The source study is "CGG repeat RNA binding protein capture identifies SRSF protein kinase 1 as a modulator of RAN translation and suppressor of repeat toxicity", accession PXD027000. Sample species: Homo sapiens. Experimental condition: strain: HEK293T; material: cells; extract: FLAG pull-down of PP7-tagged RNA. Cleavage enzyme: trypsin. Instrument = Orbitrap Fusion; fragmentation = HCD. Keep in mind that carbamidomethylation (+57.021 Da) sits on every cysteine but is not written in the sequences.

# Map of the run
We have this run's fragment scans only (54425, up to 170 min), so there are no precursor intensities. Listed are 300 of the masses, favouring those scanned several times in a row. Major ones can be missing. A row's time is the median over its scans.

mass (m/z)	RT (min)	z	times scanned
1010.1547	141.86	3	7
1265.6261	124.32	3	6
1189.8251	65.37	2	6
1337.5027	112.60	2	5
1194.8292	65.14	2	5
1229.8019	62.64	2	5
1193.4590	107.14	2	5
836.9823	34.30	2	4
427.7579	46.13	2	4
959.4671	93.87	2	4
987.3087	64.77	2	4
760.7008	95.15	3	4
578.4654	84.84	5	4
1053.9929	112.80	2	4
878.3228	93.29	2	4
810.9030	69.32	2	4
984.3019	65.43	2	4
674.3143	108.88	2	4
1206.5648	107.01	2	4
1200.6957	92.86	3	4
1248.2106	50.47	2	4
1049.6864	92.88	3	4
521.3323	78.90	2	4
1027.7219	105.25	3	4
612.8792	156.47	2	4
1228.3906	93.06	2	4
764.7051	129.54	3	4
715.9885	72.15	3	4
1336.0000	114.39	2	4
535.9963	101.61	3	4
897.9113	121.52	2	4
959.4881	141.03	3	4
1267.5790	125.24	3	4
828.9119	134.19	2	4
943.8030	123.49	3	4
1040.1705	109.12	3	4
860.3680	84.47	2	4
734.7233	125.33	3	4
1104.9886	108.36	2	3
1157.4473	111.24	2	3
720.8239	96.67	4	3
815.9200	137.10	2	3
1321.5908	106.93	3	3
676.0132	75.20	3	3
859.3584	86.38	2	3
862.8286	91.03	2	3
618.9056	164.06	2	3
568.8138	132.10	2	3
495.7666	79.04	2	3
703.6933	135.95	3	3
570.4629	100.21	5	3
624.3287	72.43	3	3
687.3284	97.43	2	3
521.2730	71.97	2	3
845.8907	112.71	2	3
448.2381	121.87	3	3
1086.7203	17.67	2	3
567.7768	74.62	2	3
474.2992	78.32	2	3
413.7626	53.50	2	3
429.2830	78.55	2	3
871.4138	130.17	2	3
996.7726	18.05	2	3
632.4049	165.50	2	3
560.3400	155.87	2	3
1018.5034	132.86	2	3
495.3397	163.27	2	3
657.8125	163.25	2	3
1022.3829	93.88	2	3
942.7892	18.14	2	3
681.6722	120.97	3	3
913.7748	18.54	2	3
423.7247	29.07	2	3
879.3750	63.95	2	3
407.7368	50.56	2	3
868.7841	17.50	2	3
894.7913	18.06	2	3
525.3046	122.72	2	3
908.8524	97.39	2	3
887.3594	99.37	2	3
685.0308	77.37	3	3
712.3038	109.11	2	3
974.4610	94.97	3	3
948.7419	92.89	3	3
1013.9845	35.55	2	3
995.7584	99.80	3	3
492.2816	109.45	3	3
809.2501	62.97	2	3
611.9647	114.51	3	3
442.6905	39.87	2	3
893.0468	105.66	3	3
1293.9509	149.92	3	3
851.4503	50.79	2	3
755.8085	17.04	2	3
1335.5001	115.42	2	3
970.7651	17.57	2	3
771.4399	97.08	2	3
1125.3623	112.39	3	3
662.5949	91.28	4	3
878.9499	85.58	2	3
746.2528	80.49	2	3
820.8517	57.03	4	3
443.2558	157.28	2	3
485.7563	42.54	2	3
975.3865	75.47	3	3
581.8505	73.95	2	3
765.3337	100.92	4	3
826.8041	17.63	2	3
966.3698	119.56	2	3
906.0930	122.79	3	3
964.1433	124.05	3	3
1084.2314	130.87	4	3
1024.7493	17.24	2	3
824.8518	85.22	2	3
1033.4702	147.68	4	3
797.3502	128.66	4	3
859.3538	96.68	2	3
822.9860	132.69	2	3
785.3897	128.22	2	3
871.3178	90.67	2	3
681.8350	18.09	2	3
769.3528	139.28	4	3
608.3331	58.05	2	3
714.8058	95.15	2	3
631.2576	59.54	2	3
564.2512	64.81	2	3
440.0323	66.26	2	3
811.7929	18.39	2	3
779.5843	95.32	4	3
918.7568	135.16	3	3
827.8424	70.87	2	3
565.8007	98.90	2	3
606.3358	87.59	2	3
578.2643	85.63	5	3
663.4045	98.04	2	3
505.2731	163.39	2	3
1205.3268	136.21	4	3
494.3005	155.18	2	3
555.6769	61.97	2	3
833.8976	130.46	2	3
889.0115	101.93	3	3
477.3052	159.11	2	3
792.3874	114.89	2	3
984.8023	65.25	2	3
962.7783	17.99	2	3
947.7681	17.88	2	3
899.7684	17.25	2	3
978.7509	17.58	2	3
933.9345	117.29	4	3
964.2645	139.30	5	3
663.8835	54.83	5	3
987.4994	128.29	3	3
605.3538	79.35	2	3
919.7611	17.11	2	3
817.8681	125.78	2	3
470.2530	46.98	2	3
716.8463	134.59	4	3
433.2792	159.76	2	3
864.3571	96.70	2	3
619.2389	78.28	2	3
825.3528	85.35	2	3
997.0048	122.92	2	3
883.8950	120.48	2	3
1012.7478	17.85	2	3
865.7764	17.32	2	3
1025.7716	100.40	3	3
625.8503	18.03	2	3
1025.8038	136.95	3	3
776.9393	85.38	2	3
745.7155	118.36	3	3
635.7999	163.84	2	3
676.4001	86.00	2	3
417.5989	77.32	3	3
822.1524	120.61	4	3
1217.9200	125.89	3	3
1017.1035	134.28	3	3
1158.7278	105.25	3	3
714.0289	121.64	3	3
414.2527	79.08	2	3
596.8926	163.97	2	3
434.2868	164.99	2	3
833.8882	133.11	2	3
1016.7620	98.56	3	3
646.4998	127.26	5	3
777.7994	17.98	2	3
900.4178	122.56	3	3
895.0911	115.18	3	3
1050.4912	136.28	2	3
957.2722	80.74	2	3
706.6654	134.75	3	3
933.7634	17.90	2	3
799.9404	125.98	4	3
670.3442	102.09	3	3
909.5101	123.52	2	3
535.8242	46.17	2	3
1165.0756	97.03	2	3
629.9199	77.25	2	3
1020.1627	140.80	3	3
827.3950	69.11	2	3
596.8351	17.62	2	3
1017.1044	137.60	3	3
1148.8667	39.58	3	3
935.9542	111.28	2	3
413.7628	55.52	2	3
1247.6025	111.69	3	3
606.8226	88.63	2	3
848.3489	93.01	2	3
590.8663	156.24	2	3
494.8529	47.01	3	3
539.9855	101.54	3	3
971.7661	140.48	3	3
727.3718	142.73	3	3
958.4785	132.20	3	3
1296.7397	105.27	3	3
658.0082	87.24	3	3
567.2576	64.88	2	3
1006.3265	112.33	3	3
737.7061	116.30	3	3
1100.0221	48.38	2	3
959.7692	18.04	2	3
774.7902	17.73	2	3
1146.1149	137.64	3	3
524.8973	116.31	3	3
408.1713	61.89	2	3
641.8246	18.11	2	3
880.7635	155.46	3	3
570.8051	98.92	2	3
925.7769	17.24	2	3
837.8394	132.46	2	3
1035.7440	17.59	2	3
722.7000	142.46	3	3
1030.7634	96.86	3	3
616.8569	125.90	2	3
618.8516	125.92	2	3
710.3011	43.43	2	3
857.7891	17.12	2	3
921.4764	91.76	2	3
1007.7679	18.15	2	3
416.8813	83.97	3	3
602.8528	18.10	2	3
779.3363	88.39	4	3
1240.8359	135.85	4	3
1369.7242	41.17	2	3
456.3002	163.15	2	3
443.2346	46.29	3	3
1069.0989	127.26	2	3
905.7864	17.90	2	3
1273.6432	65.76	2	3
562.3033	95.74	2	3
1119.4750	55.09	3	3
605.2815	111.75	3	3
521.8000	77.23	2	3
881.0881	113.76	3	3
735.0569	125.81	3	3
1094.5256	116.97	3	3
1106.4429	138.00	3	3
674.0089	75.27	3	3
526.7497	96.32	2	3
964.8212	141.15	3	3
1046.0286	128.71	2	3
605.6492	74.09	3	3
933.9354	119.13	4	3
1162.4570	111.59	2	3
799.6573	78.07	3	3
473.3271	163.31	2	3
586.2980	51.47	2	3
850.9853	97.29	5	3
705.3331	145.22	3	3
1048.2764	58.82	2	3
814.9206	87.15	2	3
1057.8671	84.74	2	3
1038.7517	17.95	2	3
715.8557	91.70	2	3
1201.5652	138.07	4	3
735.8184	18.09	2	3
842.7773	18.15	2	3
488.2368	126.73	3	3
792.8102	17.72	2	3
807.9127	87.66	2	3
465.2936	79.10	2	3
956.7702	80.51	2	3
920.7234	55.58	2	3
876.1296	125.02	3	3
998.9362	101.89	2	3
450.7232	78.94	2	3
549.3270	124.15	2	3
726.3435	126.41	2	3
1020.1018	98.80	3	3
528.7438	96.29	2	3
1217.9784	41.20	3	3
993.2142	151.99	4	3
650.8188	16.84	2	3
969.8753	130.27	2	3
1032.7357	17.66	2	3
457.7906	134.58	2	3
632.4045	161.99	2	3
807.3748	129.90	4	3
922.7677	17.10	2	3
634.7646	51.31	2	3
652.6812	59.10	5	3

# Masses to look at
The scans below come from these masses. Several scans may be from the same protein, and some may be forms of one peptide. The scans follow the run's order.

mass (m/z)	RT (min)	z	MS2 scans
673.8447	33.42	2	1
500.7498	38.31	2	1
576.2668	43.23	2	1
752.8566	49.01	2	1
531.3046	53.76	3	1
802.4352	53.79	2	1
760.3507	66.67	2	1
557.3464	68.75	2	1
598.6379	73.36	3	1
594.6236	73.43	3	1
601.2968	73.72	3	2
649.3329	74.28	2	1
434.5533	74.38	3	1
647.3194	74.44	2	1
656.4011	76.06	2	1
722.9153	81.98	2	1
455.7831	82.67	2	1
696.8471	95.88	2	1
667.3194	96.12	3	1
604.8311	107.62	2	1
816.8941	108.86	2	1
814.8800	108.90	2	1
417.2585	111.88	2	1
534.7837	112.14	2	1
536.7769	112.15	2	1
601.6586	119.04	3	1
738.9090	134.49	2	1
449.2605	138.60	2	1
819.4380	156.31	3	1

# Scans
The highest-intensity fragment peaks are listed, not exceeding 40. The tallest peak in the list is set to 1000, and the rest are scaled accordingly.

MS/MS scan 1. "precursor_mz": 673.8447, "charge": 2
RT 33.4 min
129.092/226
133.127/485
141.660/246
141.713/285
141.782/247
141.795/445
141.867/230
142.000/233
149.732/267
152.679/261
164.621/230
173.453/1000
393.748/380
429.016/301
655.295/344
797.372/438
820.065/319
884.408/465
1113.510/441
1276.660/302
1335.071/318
Plausible peptides:
1) K(+4)TTQSGQMSGEGK(+4), probable
Labelled peaks:
133.127 → y1-H2O
797.372 → y8
884.408 → y9
1113.510 → y11

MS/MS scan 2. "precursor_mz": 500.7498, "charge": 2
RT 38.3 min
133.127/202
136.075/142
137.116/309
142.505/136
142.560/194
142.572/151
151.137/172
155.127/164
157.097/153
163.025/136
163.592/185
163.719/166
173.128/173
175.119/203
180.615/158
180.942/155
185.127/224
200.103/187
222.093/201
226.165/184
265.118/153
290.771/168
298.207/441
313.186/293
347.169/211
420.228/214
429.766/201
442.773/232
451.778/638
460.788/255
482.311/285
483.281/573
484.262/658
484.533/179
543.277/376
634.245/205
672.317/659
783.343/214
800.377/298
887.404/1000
Plausible peptides:
1) ISQETEQR(+10), confident
Labelled peaks:
173.128 → a2
185.127 → y1
313.186 → y2
543.277 → y4
672.317 → y5
783.343 → y6-NH3
800.377 → y6
887.404 → y7

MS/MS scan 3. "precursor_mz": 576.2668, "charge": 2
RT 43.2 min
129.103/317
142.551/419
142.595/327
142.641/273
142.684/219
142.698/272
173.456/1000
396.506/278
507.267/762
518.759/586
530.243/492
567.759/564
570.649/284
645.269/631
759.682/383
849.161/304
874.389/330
Plausible peptides:
1) DR(+6)HDDYYR(+6), confident
Labelled peaks:
507.267 → y3
518.759 → y7 2+
530.243 → b4
567.759 → parent-NH3 2+
645.269 → b5
874.389 → y6

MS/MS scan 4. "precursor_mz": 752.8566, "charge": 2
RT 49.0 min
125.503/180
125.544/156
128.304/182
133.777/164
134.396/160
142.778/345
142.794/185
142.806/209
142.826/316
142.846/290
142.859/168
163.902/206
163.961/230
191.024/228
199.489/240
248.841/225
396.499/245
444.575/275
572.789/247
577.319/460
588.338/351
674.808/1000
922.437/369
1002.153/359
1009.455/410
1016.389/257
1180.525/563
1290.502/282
Plausible peptides:
1) GVPAGNSDTEGGQPGR(+6), probable
Labelled peaks:
577.319 → y6
674.808 → y14 2+
922.437 → y9
1009.455 → y10
1180.525 → y12

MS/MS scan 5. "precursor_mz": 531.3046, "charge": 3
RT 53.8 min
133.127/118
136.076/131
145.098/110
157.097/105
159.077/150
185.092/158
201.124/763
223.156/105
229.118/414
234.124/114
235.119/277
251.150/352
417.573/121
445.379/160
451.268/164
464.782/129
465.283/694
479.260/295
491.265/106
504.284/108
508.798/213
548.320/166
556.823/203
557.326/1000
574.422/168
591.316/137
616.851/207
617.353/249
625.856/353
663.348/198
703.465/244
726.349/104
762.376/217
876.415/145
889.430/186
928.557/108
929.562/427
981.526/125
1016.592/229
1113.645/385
Plausible peptides:
1) DLLHPSPEEEK(+4)R(+6)K(+4), confident
Labelled peaks:
133.127 → y1-H2O
157.097 → int. PS-CO
185.092 → int. PS
201.124 → a2
223.156 → int. LH-CO
229.118 → b2
235.119 → int. HP
251.150 → int. LH
417.573 → y10 3+
445.379 → y3
451.268 → a4
465.283 → y7 2+
479.260 → b4
508.798 → y8 2+
548.320 → y9-H2O 2+
557.326 → y9 2+
574.422 → y4
616.851 → y10-H2O 2+
617.353 → y10-H2O 2+ isotope
625.856 → y10 2+
663.348 → b6
703.465 → y5
929.562 → y7
1016.592 → y8
1113.645 → y9

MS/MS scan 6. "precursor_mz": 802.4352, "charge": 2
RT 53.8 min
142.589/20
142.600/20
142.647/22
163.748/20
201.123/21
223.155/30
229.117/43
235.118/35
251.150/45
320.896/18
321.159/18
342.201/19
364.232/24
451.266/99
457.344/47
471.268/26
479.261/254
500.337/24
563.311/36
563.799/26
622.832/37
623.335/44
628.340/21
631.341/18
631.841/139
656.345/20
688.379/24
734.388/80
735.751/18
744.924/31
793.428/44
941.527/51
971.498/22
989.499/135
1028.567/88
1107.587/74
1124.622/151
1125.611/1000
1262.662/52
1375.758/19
Against scan 5, this peptide measures about 11.96 Da heavier. Shared peaks include that scan's b2 and b4. Moved by the same mass, divided by the ion's charge: scan 5's y3 to 457.344, y7 to 941.527, y7 2+ to 471.268, y8 to 1028.567, y9 to 1125.611.
Plausible peptides:
1) DLLHPSPEEEK(+8)R(+10)K(+8), confident
Labelled peaks:
201.123 → a2
223.155 → int. LH-CO
229.117 → b2
235.118 → int. HP
251.150 → int. LH
342.201 → b3
364.232 → int. LLH
451.266 → a4
457.344 → y3
471.268 → y7 2+
479.261 → b4
563.311 → y9 2+
622.832 → y10-H2O 2+
623.335 → y10-NH3 2+
631.841 → y10 2+
688.379 → y11 2+
744.924 → y12 2+
793.428 → parent-H2O 2+
941.527 → y7
1028.567 → y8
1107.587 → y9-H2O
1125.611 → y9
1262.662 → y10
1375.758 → y11

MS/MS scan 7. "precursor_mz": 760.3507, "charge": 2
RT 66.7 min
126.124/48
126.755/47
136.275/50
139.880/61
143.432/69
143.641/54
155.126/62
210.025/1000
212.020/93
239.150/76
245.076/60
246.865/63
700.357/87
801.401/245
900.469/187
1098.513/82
Plausible peptides:
1) ESTGNMVTGQTVCK(+8), probable
Labelled peaks:
155.126 → y1
700.357 → y6
801.401 → y7
900.469 → y8

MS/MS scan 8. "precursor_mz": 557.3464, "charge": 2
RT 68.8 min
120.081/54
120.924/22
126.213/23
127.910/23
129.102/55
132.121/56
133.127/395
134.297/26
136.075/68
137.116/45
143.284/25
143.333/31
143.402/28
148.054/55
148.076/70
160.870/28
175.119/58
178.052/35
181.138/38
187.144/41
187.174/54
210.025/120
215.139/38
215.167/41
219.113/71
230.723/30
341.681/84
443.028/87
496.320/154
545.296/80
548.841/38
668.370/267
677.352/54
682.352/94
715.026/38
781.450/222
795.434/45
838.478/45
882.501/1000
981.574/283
Plausible peptides:
1) K(+4)VTLGDTLTR(+6), confident
Labelled peaks:
181.138 → y1
187.144 → int. TL-CO
215.139 → int. TL
215.167 → b2-NH3
496.320 → y4
548.841 → parent-NH3 2+
668.370 → y6
781.450 → y7
882.501 → y8
981.574 → y9

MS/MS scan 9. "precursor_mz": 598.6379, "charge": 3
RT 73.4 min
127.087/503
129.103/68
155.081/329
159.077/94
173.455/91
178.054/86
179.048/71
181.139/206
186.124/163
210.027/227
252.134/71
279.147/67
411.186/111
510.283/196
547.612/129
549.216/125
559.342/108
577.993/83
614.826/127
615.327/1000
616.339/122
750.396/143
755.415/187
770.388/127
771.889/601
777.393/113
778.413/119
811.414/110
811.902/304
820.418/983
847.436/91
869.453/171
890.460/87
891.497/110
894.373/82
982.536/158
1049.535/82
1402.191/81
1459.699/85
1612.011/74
Plausible peptides:
1) GPPPTDPYGR(+6)PPPYDR(+6), probable
Labelled peaks:
127.087 → a2
155.081 → b2
181.139 → y1
252.134 → b3
411.186 → int. PPTD
615.327 → y10 2+
771.889 → y13 2+
811.414 → y14-H2O 2+
811.902 → y14-NH3 2+
820.418 → y14 2+

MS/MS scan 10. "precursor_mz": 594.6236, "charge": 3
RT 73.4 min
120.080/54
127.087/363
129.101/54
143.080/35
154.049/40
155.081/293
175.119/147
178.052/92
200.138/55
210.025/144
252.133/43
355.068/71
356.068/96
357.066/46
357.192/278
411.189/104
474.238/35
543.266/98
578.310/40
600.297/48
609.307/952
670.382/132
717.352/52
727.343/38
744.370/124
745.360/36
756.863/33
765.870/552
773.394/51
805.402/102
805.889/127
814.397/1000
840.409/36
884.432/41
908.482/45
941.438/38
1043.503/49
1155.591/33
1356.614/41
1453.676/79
Compared with scan 9, the neutral mass is about 12.04 Da lighter. The peaks in common include that scan's b2 and b3. Shifted by that mass, divided by the ion's charge: that scan's y10 2+ to 609.307, y13 2+ to 765.870, y14 2+ to 814.397.
Plausible peptides:
1) GPPPTDPYGRPPPYDR, probable
Labelled peaks:
127.087 → a2
155.081 → b2
175.119 → y1
252.133 → b3
411.189 → int. PPTD
543.266 → y14 3+
600.297 → y10-H2O 2+
609.307 → y10 2+
717.352 → y12 2+
727.343 → y6-NH3
744.370 → y6
756.863 → y13-H2O 2+
765.870 → y13 2+
805.889 → y14-NH3 2+
814.397 → y14 2+

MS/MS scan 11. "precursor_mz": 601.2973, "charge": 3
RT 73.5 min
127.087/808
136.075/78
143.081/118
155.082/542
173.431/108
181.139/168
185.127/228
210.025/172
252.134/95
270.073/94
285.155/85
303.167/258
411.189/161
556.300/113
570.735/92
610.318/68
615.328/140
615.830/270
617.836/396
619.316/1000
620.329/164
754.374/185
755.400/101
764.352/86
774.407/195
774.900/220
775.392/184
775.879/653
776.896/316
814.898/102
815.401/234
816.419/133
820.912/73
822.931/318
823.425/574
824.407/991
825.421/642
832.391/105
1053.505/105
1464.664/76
Against scan 10, this peptide measures about 20.02 Da heavier. Shared peaks include scan 10's b2 and b3. Moved by the same mass, divided by the ion's charge: scan 10's y10 2+ to 619.316, y13 2+ to 775.879, y14 2+ to 824.407.
Plausible peptides:
1) GPPPTDPYGR(+10)PPPYDR(+10), probable
Labelled peaks:
127.087 → a2
136.075 → immonium Y
155.082 → b2
185.127 → y1
252.134 → b3
411.189 → int. PPTD
619.316 → y10 2+
754.374 → y6
775.879 → y13 2+
815.401 → y14-H2O 2+
824.407 → y14 2+

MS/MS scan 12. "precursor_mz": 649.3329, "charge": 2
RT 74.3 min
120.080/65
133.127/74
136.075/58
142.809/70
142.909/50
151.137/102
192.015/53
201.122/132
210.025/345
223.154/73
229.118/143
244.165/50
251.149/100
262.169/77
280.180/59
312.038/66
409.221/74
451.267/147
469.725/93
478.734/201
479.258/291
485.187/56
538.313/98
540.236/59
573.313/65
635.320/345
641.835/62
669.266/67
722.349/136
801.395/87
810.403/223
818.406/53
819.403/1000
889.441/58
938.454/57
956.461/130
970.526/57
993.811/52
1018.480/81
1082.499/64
Against scan 5, this peptide measures about 294.24 Da lighter. The peaks in common include that scan's b2 and b4. Moved by the same mass: that scan's y3 to 151.137 (y1 here), y4 to 280.180 (y2 here), y5 to 409.221 (y3 here), y7 to 635.320 (y5 here), y8 to 722.349 (y6 here).
Plausible peptides:
1) DLLHPSPEEEK(+4), confident
Labelled peaks:
133.127 → y1-H2O
151.137 → y1
201.122 → a2
223.154 → int. LH-CO
229.118 → b2
251.149 → int. LH
262.169 → y2-H2O
280.180 → y2
409.221 → y3
451.267 → a4
469.725 → y8-H2O 2+
478.734 → y8 2+
479.258 → b4
485.187 → int. PEEE
635.320 → y5
669.266 → int. PSPEEE
722.349 → y6
801.395 → y7-H2O
819.403 → y7
889.441 → b8
938.454 → y8-H2O
956.461 → y8
1018.480 → b9

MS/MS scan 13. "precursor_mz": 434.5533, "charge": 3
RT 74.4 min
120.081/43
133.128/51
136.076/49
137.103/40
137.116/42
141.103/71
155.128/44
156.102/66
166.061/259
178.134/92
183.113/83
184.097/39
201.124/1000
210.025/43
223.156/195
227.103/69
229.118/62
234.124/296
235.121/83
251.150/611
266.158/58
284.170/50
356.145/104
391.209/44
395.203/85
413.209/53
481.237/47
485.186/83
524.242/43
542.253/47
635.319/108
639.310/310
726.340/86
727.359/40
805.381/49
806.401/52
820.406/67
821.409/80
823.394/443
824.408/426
Against scan 12, this peptide measures about 3.99 Da heavier. Shared peaks include scan 12's b2. Shifted by that mass: that scan's y1 to 155.128, y2 to 284.170, y3 to 413.209, y5 to 639.310, y6 to 726.340.
Plausible peptides:
1) DLLHPSPEEEK(+8), confident
Labelled peaks:
137.116 → y1-H2O
155.128 → y1
201.124 → a2
223.156 → int. LH-CO
227.103 → int. PE
229.118 → b2
235.121 → int. HP
251.150 → int. LH
266.158 → y2-H2O
284.170 → y2
356.145 → int. PEE
395.203 → y3-H2O
413.209 → y3
485.186 → int. PEEE
524.242 → y4-H2O
542.253 → y4
639.310 → y5
726.340 → y6
805.381 → y7-H2O
823.394 → y7

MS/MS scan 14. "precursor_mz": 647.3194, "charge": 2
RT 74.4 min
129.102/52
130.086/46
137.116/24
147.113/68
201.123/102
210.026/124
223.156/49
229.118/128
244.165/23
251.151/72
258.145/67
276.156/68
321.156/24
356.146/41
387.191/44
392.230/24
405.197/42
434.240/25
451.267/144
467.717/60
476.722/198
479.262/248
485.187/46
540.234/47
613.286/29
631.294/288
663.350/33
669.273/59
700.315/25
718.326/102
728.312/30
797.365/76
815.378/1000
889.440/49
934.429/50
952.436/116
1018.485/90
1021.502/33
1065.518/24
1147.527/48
Against scan 12, the neutral mass is about 4.03 Da lighter. The peaks in common include that scan's b2, b4, b8 and b9. Shifted by that mass: that scan's y1 to 147.113, y2 to 276.156, y3 to 405.197, y5 to 631.294, y6 to 718.326.
Plausible peptides:
1) DLLHPSPEEEK, confident
Labelled peaks:
129.102 → y1-H2O
130.086 → y1-NH3
147.113 → y1
201.123 → a2
223.156 → int. LH-CO
229.118 → b2
251.151 → int. LH
258.145 → y2-H2O
276.156 → y2
356.146 → int. PEE
387.191 → y3-H2O
405.197 → y3
451.267 → a4
467.717 → y8-H2O 2+
476.722 → y8 2+
479.262 → b4
485.187 → int. PEEE
540.234 → int. PSPEE
613.286 → y5-H2O
631.294 → y5
663.350 → b6
669.273 → int. PSPEEE
700.315 → y6-H2O
718.326 → y6
797.365 → y7-H2O
815.378 → y7
889.440 → b8
934.429 → y8-H2O
952.436 → y8
1018.485 → b9
1065.518 → y9
1147.527 → b10

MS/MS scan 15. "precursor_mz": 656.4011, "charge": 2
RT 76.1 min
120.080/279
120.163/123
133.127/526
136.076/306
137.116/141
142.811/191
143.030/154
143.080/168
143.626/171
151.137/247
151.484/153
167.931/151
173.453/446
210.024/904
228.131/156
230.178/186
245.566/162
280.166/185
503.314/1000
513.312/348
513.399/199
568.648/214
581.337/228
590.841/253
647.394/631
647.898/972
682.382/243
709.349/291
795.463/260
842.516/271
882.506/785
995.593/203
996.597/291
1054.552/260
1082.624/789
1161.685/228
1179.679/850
Plausible peptides:
1) K(+4)PSISITTESLK(+4), confident
Labelled peaks:
133.127 → y1-H2O
151.137 → y1
230.178 → b2
581.337 → y5
647.394 → parent-H2O 2+
647.898 → parent-NH3 2+
682.382 → y6
795.463 → y7
882.506 → y8
995.593 → y9
1082.624 → y10
1161.685 → b11
1179.679 → y11

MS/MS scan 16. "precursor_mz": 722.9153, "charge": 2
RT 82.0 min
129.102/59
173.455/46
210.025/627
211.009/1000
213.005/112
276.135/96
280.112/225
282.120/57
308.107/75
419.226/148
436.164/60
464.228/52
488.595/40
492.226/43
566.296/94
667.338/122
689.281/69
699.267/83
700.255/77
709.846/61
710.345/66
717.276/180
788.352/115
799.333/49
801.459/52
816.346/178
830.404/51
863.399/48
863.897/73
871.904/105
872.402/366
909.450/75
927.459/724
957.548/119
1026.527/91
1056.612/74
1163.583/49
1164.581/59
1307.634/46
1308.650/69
Plausible peptides:
1) GFALVGVGSEASSK(+4)K(+4), possible
Labelled peaks:
276.135 → b3
801.459 → y8
957.548 → y10
1056.612 → y11

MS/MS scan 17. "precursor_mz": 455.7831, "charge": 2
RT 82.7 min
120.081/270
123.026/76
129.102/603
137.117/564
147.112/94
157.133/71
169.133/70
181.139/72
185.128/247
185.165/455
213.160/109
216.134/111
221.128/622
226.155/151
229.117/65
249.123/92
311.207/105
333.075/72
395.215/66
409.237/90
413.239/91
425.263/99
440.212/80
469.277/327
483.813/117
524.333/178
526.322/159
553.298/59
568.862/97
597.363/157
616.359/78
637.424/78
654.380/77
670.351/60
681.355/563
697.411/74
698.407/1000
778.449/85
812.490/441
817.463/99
Plausible peptides:
1) VITALVER(+10), confident
Labelled peaks:
185.128 → y1
185.165 → a2
213.160 → b2
413.239 → y3
526.322 → y4
597.363 → y5
698.407 → y6

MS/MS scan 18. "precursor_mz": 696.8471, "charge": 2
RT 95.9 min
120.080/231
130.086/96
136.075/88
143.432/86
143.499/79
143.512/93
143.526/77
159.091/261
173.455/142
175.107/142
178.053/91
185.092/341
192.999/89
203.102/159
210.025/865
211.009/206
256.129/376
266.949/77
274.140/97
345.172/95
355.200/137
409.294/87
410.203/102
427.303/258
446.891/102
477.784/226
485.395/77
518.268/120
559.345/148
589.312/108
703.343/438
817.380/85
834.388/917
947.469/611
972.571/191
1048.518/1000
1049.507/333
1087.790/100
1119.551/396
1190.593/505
Plausible peptides:
1) TTAATLMNAYSSR(+6), confident
Labelled peaks:
136.075 → immonium Y
175.107 → a2
185.092 → b2-H2O
203.102 → b2
256.129 → b3-H2O
274.140 → b3
345.172 → b4
355.200 → y3
518.268 → y4
589.312 → y5
703.343 → y6
834.388 → y7
947.469 → y8
1048.518 → y9
1119.551 → y10
1190.593 → y11

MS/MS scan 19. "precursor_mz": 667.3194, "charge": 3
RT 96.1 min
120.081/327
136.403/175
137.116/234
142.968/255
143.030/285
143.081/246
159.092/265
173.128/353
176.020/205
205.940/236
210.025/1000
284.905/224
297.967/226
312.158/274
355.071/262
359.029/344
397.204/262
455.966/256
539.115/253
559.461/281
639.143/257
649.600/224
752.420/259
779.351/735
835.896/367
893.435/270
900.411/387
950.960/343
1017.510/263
Plausible peptides:
1) VTELFMDNK(+8)NELDQCK(+8), probable
Labelled peaks:
120.081 → immonium F
137.116 → y1-H2O
173.128 → a2
312.158 → b3-H2O
779.351 → y12 2+
835.896 → y13 2+
900.411 → y14 2+
950.960 → y15 2+

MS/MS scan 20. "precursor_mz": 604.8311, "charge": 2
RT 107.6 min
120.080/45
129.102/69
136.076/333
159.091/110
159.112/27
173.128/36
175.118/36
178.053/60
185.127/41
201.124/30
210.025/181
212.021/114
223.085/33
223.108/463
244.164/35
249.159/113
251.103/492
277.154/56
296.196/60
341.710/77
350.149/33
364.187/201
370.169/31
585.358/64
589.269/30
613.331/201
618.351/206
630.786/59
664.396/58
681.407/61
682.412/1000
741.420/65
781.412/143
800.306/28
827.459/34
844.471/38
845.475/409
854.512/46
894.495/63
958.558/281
Plausible peptides:
1) SYLYPSTLVR(+10), confident
Labelled peaks:
136.076 → immonium Y
185.127 → y1
223.108 → a2
249.159 → int. YL-CO
251.103 → b2
277.154 → int. YL
341.710 → y6 2+
364.187 → b3
585.358 → y5
664.396 → y6-H2O
682.412 → y6
827.459 → y7-H2O
845.475 → y7
958.558 → y8

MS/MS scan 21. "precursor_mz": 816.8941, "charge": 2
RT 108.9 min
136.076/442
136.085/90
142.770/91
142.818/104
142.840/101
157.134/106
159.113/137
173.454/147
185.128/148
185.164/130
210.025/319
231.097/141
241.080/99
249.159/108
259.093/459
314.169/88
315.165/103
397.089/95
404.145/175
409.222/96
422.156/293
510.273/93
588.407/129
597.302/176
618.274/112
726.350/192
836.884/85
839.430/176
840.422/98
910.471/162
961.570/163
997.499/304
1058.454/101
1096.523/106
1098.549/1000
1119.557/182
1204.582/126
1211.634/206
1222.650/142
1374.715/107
Plausible peptides:
1) EEYITSALESTEEK(+4), confident
Labelled peaks:
136.076 → immonium Y
157.134 → int. AL-CO
185.128 → int. AL
231.097 → a2
241.080 → b2-H2O
259.093 → b2
314.169 → int. ALE
404.145 → b3-H2O
409.222 → y3
422.156 → b3
510.273 → y4
597.302 → y5
618.274 → b5-H2O
726.350 → y6
839.430 → y7
910.471 → y8
997.499 → y9
1098.549 → y10
1211.634 → y11
1374.715 → y12

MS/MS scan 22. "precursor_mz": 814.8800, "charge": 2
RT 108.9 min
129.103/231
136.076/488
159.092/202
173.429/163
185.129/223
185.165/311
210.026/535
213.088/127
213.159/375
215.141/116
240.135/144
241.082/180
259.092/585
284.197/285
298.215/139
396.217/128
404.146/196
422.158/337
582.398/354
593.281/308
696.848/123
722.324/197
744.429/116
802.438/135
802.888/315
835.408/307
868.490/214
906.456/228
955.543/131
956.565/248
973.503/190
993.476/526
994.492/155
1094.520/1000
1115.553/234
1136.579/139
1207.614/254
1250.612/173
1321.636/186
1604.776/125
Relative to scan 21, the neutral mass is about 4.03 Da lighter. Recurring here: scan 21's b2 and b3. Shifted by that mass: that scan's y5 to 593.281, y6 to 722.324, y7 to 835.408, y8 to 906.456, y9 to 993.476.
Plausible peptides:
1) EEYITSALESTEEK, confident
Labelled peaks:
129.103 → y1-H2O
136.076 → immonium Y
185.129 → int. AL
215.141 → int. IT
241.082 → b2-H2O
259.092 → b2
404.146 → b3-H2O
422.158 → b3
593.281 → y5
722.324 → y6
835.408 → y7
906.456 → y8
993.476 → y9
1094.520 → y10
1207.614 → y11
Likely also present: VIAINVDDPDAANYNDINDVKR, charge 3, m/z 815.41; its peaks: b2 213.159, b3 284.197, y9 1136.579, y10 1250.612, y14 1604.776

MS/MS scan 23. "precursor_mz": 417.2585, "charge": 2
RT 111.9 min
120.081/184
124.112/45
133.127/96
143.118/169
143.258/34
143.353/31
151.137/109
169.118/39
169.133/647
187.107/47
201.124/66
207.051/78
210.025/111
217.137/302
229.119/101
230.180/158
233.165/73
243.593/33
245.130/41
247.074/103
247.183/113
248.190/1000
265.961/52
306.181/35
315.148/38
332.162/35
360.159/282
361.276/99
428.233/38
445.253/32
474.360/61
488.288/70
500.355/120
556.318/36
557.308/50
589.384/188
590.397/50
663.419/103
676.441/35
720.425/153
Plausible peptides:
1) LMDLLPK(+4), confident
Labelled peaks:
133.127 → y1-H2O
151.137 → y1
201.124 → int. DL-CO
217.137 → a2
229.119 → int. DL
230.180 → y2-H2O
245.130 → b2
247.074 → int. MD
248.190 → y2
332.162 → a3
360.159 → b3
361.276 → y3
474.360 → y4
589.384 → y5
720.425 → y6

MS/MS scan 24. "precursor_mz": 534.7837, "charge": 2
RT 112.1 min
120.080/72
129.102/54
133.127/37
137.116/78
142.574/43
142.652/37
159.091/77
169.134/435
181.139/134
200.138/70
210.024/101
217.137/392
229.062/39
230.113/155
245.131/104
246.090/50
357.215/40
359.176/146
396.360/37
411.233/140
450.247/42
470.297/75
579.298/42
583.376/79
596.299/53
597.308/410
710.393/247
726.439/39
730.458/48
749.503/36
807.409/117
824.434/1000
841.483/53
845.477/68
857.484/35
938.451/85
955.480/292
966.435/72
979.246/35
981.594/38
Plausible peptides:
1) LMNLWTER(+6), confident
Labelled peaks:
159.091 → immonium W
181.139 → y1
217.137 → a2
245.131 → b2
246.090 → int. MN
359.176 → b3
411.233 → y3
579.298 → y4-H2O
597.308 → y4
710.393 → y5
807.409 → y6-NH3
824.434 → y6
938.451 → y7-NH3
955.480 → y7

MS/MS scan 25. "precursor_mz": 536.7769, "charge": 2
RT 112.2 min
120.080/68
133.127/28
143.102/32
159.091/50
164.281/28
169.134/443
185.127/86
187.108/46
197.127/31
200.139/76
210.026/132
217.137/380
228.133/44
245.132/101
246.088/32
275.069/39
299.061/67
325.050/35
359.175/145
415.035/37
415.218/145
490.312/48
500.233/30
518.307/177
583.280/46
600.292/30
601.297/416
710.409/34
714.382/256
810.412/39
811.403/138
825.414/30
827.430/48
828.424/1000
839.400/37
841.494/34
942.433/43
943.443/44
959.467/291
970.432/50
Compared with scan 24, the neutral mass is about 3.99 Da heavier. The peaks in common include scan 24's b2 and b3. Shifted by that mass: scan 24's y1 to 185.127, y3 to 415.218, y4 to 601.297, y5 to 714.382, y6 to 828.424.
Plausible peptides:
1) LMNLWTER(+10), confident
Labelled peaks:
159.091 → immonium W
185.127 → y1
200.139 → int. NL-CO
217.137 → a2
228.133 → int. NL
245.132 → b2
359.175 → b3
415.218 → y3
601.297 → y4
714.382 → y5
810.412 → y6-H2O
811.403 → y6-NH3
828.424 → y6
942.433 → y7-NH3
943.443 → y7-NH3 isotope
959.467 → y7

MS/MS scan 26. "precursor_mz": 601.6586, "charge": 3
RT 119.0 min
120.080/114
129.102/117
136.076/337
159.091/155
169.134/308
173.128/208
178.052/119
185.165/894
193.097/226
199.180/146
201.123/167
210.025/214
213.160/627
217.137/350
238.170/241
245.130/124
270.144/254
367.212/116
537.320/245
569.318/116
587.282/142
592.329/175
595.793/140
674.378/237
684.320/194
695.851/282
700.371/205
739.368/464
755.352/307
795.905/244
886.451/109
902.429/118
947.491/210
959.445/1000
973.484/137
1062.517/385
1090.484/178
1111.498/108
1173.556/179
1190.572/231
Plausible peptides:
1) VLISSLQDCLHGIESK(+4), confident
Labelled peaks:
173.128 → int. IS-CO
185.165 → a2
201.123 → int. IS
213.160 → b2
238.170 → y2
367.212 → y3
537.320 → y5
587.282 → y10-NH3 2+
595.793 → y10 2+
674.378 → y6
695.851 → y12 2+
739.368 → y13 2+
795.905 → y14 2+
947.491 → y8
1062.517 → y9
1173.556 → y10-NH3
1190.572 → y10

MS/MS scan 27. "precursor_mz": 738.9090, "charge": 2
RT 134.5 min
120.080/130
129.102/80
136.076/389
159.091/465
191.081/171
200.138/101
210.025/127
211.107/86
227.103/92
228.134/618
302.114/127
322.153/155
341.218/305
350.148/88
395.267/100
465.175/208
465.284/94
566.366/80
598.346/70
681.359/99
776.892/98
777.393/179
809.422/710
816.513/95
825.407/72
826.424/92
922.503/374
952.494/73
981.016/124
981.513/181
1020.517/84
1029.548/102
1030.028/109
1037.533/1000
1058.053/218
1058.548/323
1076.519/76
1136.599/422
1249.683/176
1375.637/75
Plausible peptides:
1) LNLVDLAGSENIGR(+6), confident
Labelled peaks:
200.138 → a2
211.107 → b2-NH3
228.134 → b2
341.218 → b3
465.284 → y4
681.359 → y6
809.422 → y8
922.503 → y9
1037.533 → y10
1136.599 → y11
1249.683 → y12

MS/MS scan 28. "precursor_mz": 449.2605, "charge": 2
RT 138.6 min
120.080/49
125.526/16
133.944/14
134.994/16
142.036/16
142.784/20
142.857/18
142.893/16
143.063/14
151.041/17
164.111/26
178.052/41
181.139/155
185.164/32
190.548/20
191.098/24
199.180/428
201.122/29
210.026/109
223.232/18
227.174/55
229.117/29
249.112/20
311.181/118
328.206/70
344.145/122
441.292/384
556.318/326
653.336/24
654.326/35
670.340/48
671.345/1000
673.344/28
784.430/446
Plausible peptides:
1) LLDDLFR(+6), confident
Labelled peaks:
120.080 → immonium F
164.111 → y1-NH3
181.139 → y1
199.180 → a2
201.122 → int. LD-CO
227.174 → b2
229.117 → int. LD
311.181 → y2-NH3
328.206 → y2
344.145 → int. LDD
441.292 → y3
556.318 → y4
653.336 → y5-H2O
671.345 → y5
784.430 → y6

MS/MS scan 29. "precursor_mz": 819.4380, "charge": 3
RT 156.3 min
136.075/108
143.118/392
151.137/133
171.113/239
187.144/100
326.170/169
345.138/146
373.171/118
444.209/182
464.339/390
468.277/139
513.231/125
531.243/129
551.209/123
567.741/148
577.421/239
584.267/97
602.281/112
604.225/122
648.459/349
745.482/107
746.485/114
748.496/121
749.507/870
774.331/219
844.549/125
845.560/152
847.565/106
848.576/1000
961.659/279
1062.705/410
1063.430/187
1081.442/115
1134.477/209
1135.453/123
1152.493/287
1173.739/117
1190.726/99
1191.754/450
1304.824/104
Plausible peptides:
1) AVSDASAGDYGSAIETLVTAISLIK(+4), confident
Labelled peaks:
136.075 → immonium Y
143.118 → a2
151.137 → y1
171.113 → b2
345.138 → int. DASA
373.171 → b4
444.209 → b5
464.339 → y4
513.231 → b6-H2O
531.243 → b6
577.421 → y5
584.267 → b7-H2O
602.281 → b7
648.459 → y6
749.507 → y7
774.331 → b9
848.576 → y8
961.659 → y9
1062.705 → y10
1063.430 → b12-H2O
1081.442 → b12
1134.477 → b13-H2O
1152.493 → b13
1173.739 → y11-H2O
1191.754 → y11
1304.824 → y12

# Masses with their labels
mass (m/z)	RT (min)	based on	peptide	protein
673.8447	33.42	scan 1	K(+4)TTQSGQMSGEGK(+4)	CPSF6
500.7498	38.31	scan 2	ISQETEQR(+10)	KIF11
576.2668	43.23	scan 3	DR(+6)HDDYYR(+6)	CPSF6
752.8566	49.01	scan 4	GVPAGNSDTEGGQPGR(+6)	ACIN1
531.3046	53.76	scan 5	DLLHPSPEEEK(+4)R(+6)K(+4)	RPS27
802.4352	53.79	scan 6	DLLHPSPEEEK(+8)R(+10)K(+8)	RPS27
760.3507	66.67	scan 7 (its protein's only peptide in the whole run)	ESTGNMVTGQTVCK(+8)	NCAPD2 (rests on one peptide)
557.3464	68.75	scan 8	K(+4)VTLGDTLTR(+6)	ACIN1
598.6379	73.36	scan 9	GPPPTDPYGR(+6)PPPYDR(+6)	CPSF6
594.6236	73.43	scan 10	GPPPTDPYGRPPPYDR	CPSF6
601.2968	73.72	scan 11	GPPPTDPYGR(+10)PPPYDR(+10)	CPSF6
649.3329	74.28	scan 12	DLLHPSPEEEK(+4)	RPS27
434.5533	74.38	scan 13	DLLHPSPEEEK(+8)	RPS27
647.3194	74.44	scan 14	DLLHPSPEEEK	RPS27
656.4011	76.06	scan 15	K(+4)PSISITTESLK(+4)	ACIN1
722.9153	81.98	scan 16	GFALVGVGSEASSK(+4)K(+4) (only a guess)	CPSF6, if the peptide is right
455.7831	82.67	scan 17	VITALVER(+10)	KIF11
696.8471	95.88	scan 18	TTAATLMNAYSSR(+6)	KIF11
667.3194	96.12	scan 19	VTELFMDNK(+8)NELDQCK(+8)	KIF11
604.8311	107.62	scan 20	SYLYPSTLVR(+10)	KIF11
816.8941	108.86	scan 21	EEYITSALESTEEK(+4)	KIF11
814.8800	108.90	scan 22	EEYITSALESTEEK	KIF11
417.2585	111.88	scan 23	LMDLLPK(+4)	CPSF6 (or a close relative)
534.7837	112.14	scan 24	LMNLWTER(+6)	KIF11
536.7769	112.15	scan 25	LMNLWTER(+10)	KIF11
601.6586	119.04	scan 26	VLISSLQDCLHGIESK(+4)	CPSF6
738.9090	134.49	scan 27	LNLVDLAGSENIGR(+6)	KIF11
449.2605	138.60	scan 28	LLDDLFR(+6)	ACIN1
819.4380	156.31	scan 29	AVSDASAGDYGSAIETLVTAISLIK(+4)	CPSF6

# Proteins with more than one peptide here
- Scans 1, 3, 9, 10, 11, 23, 26 and 29: 6 peptides of Cleavage and polyadenylation specificity factor subunit 6 (CPSF6, Q16630). These scans cover residues 140-146, 173-185, 377-392, 432-456, 468-483 and 515-522 of its 551 residues. 1 of the peptides could also come from a close relative. Scan 16 may belong here too.
- Scans 2, 17, 18, 19, 20, 21, 22, 24, 25 and 27: 8 peptides of Kinesin-like protein KIF11 (KIF11, P52732). These scans cover residues 222-234, 261-274, 298-305, 436-451, 478-491, 725-732, 811-818 and 931-940 of its 1056 residues.
- Scans 4, 8, 15 and 28: 4 peptides of Apoptotic chromatin condensation inducer in the nucleus (ACIN1, Q9UKV3). These scans cover residues 832-847, 861-872, 970-979 and 1210-1216 of its 1341 residues.
- Scans 5, 6, 12, 13 and 14: 2 peptides of Small ribosomal subunit protein eS27 (RPS27, P42677). These scans cover residues 6-18 of its 84 residues.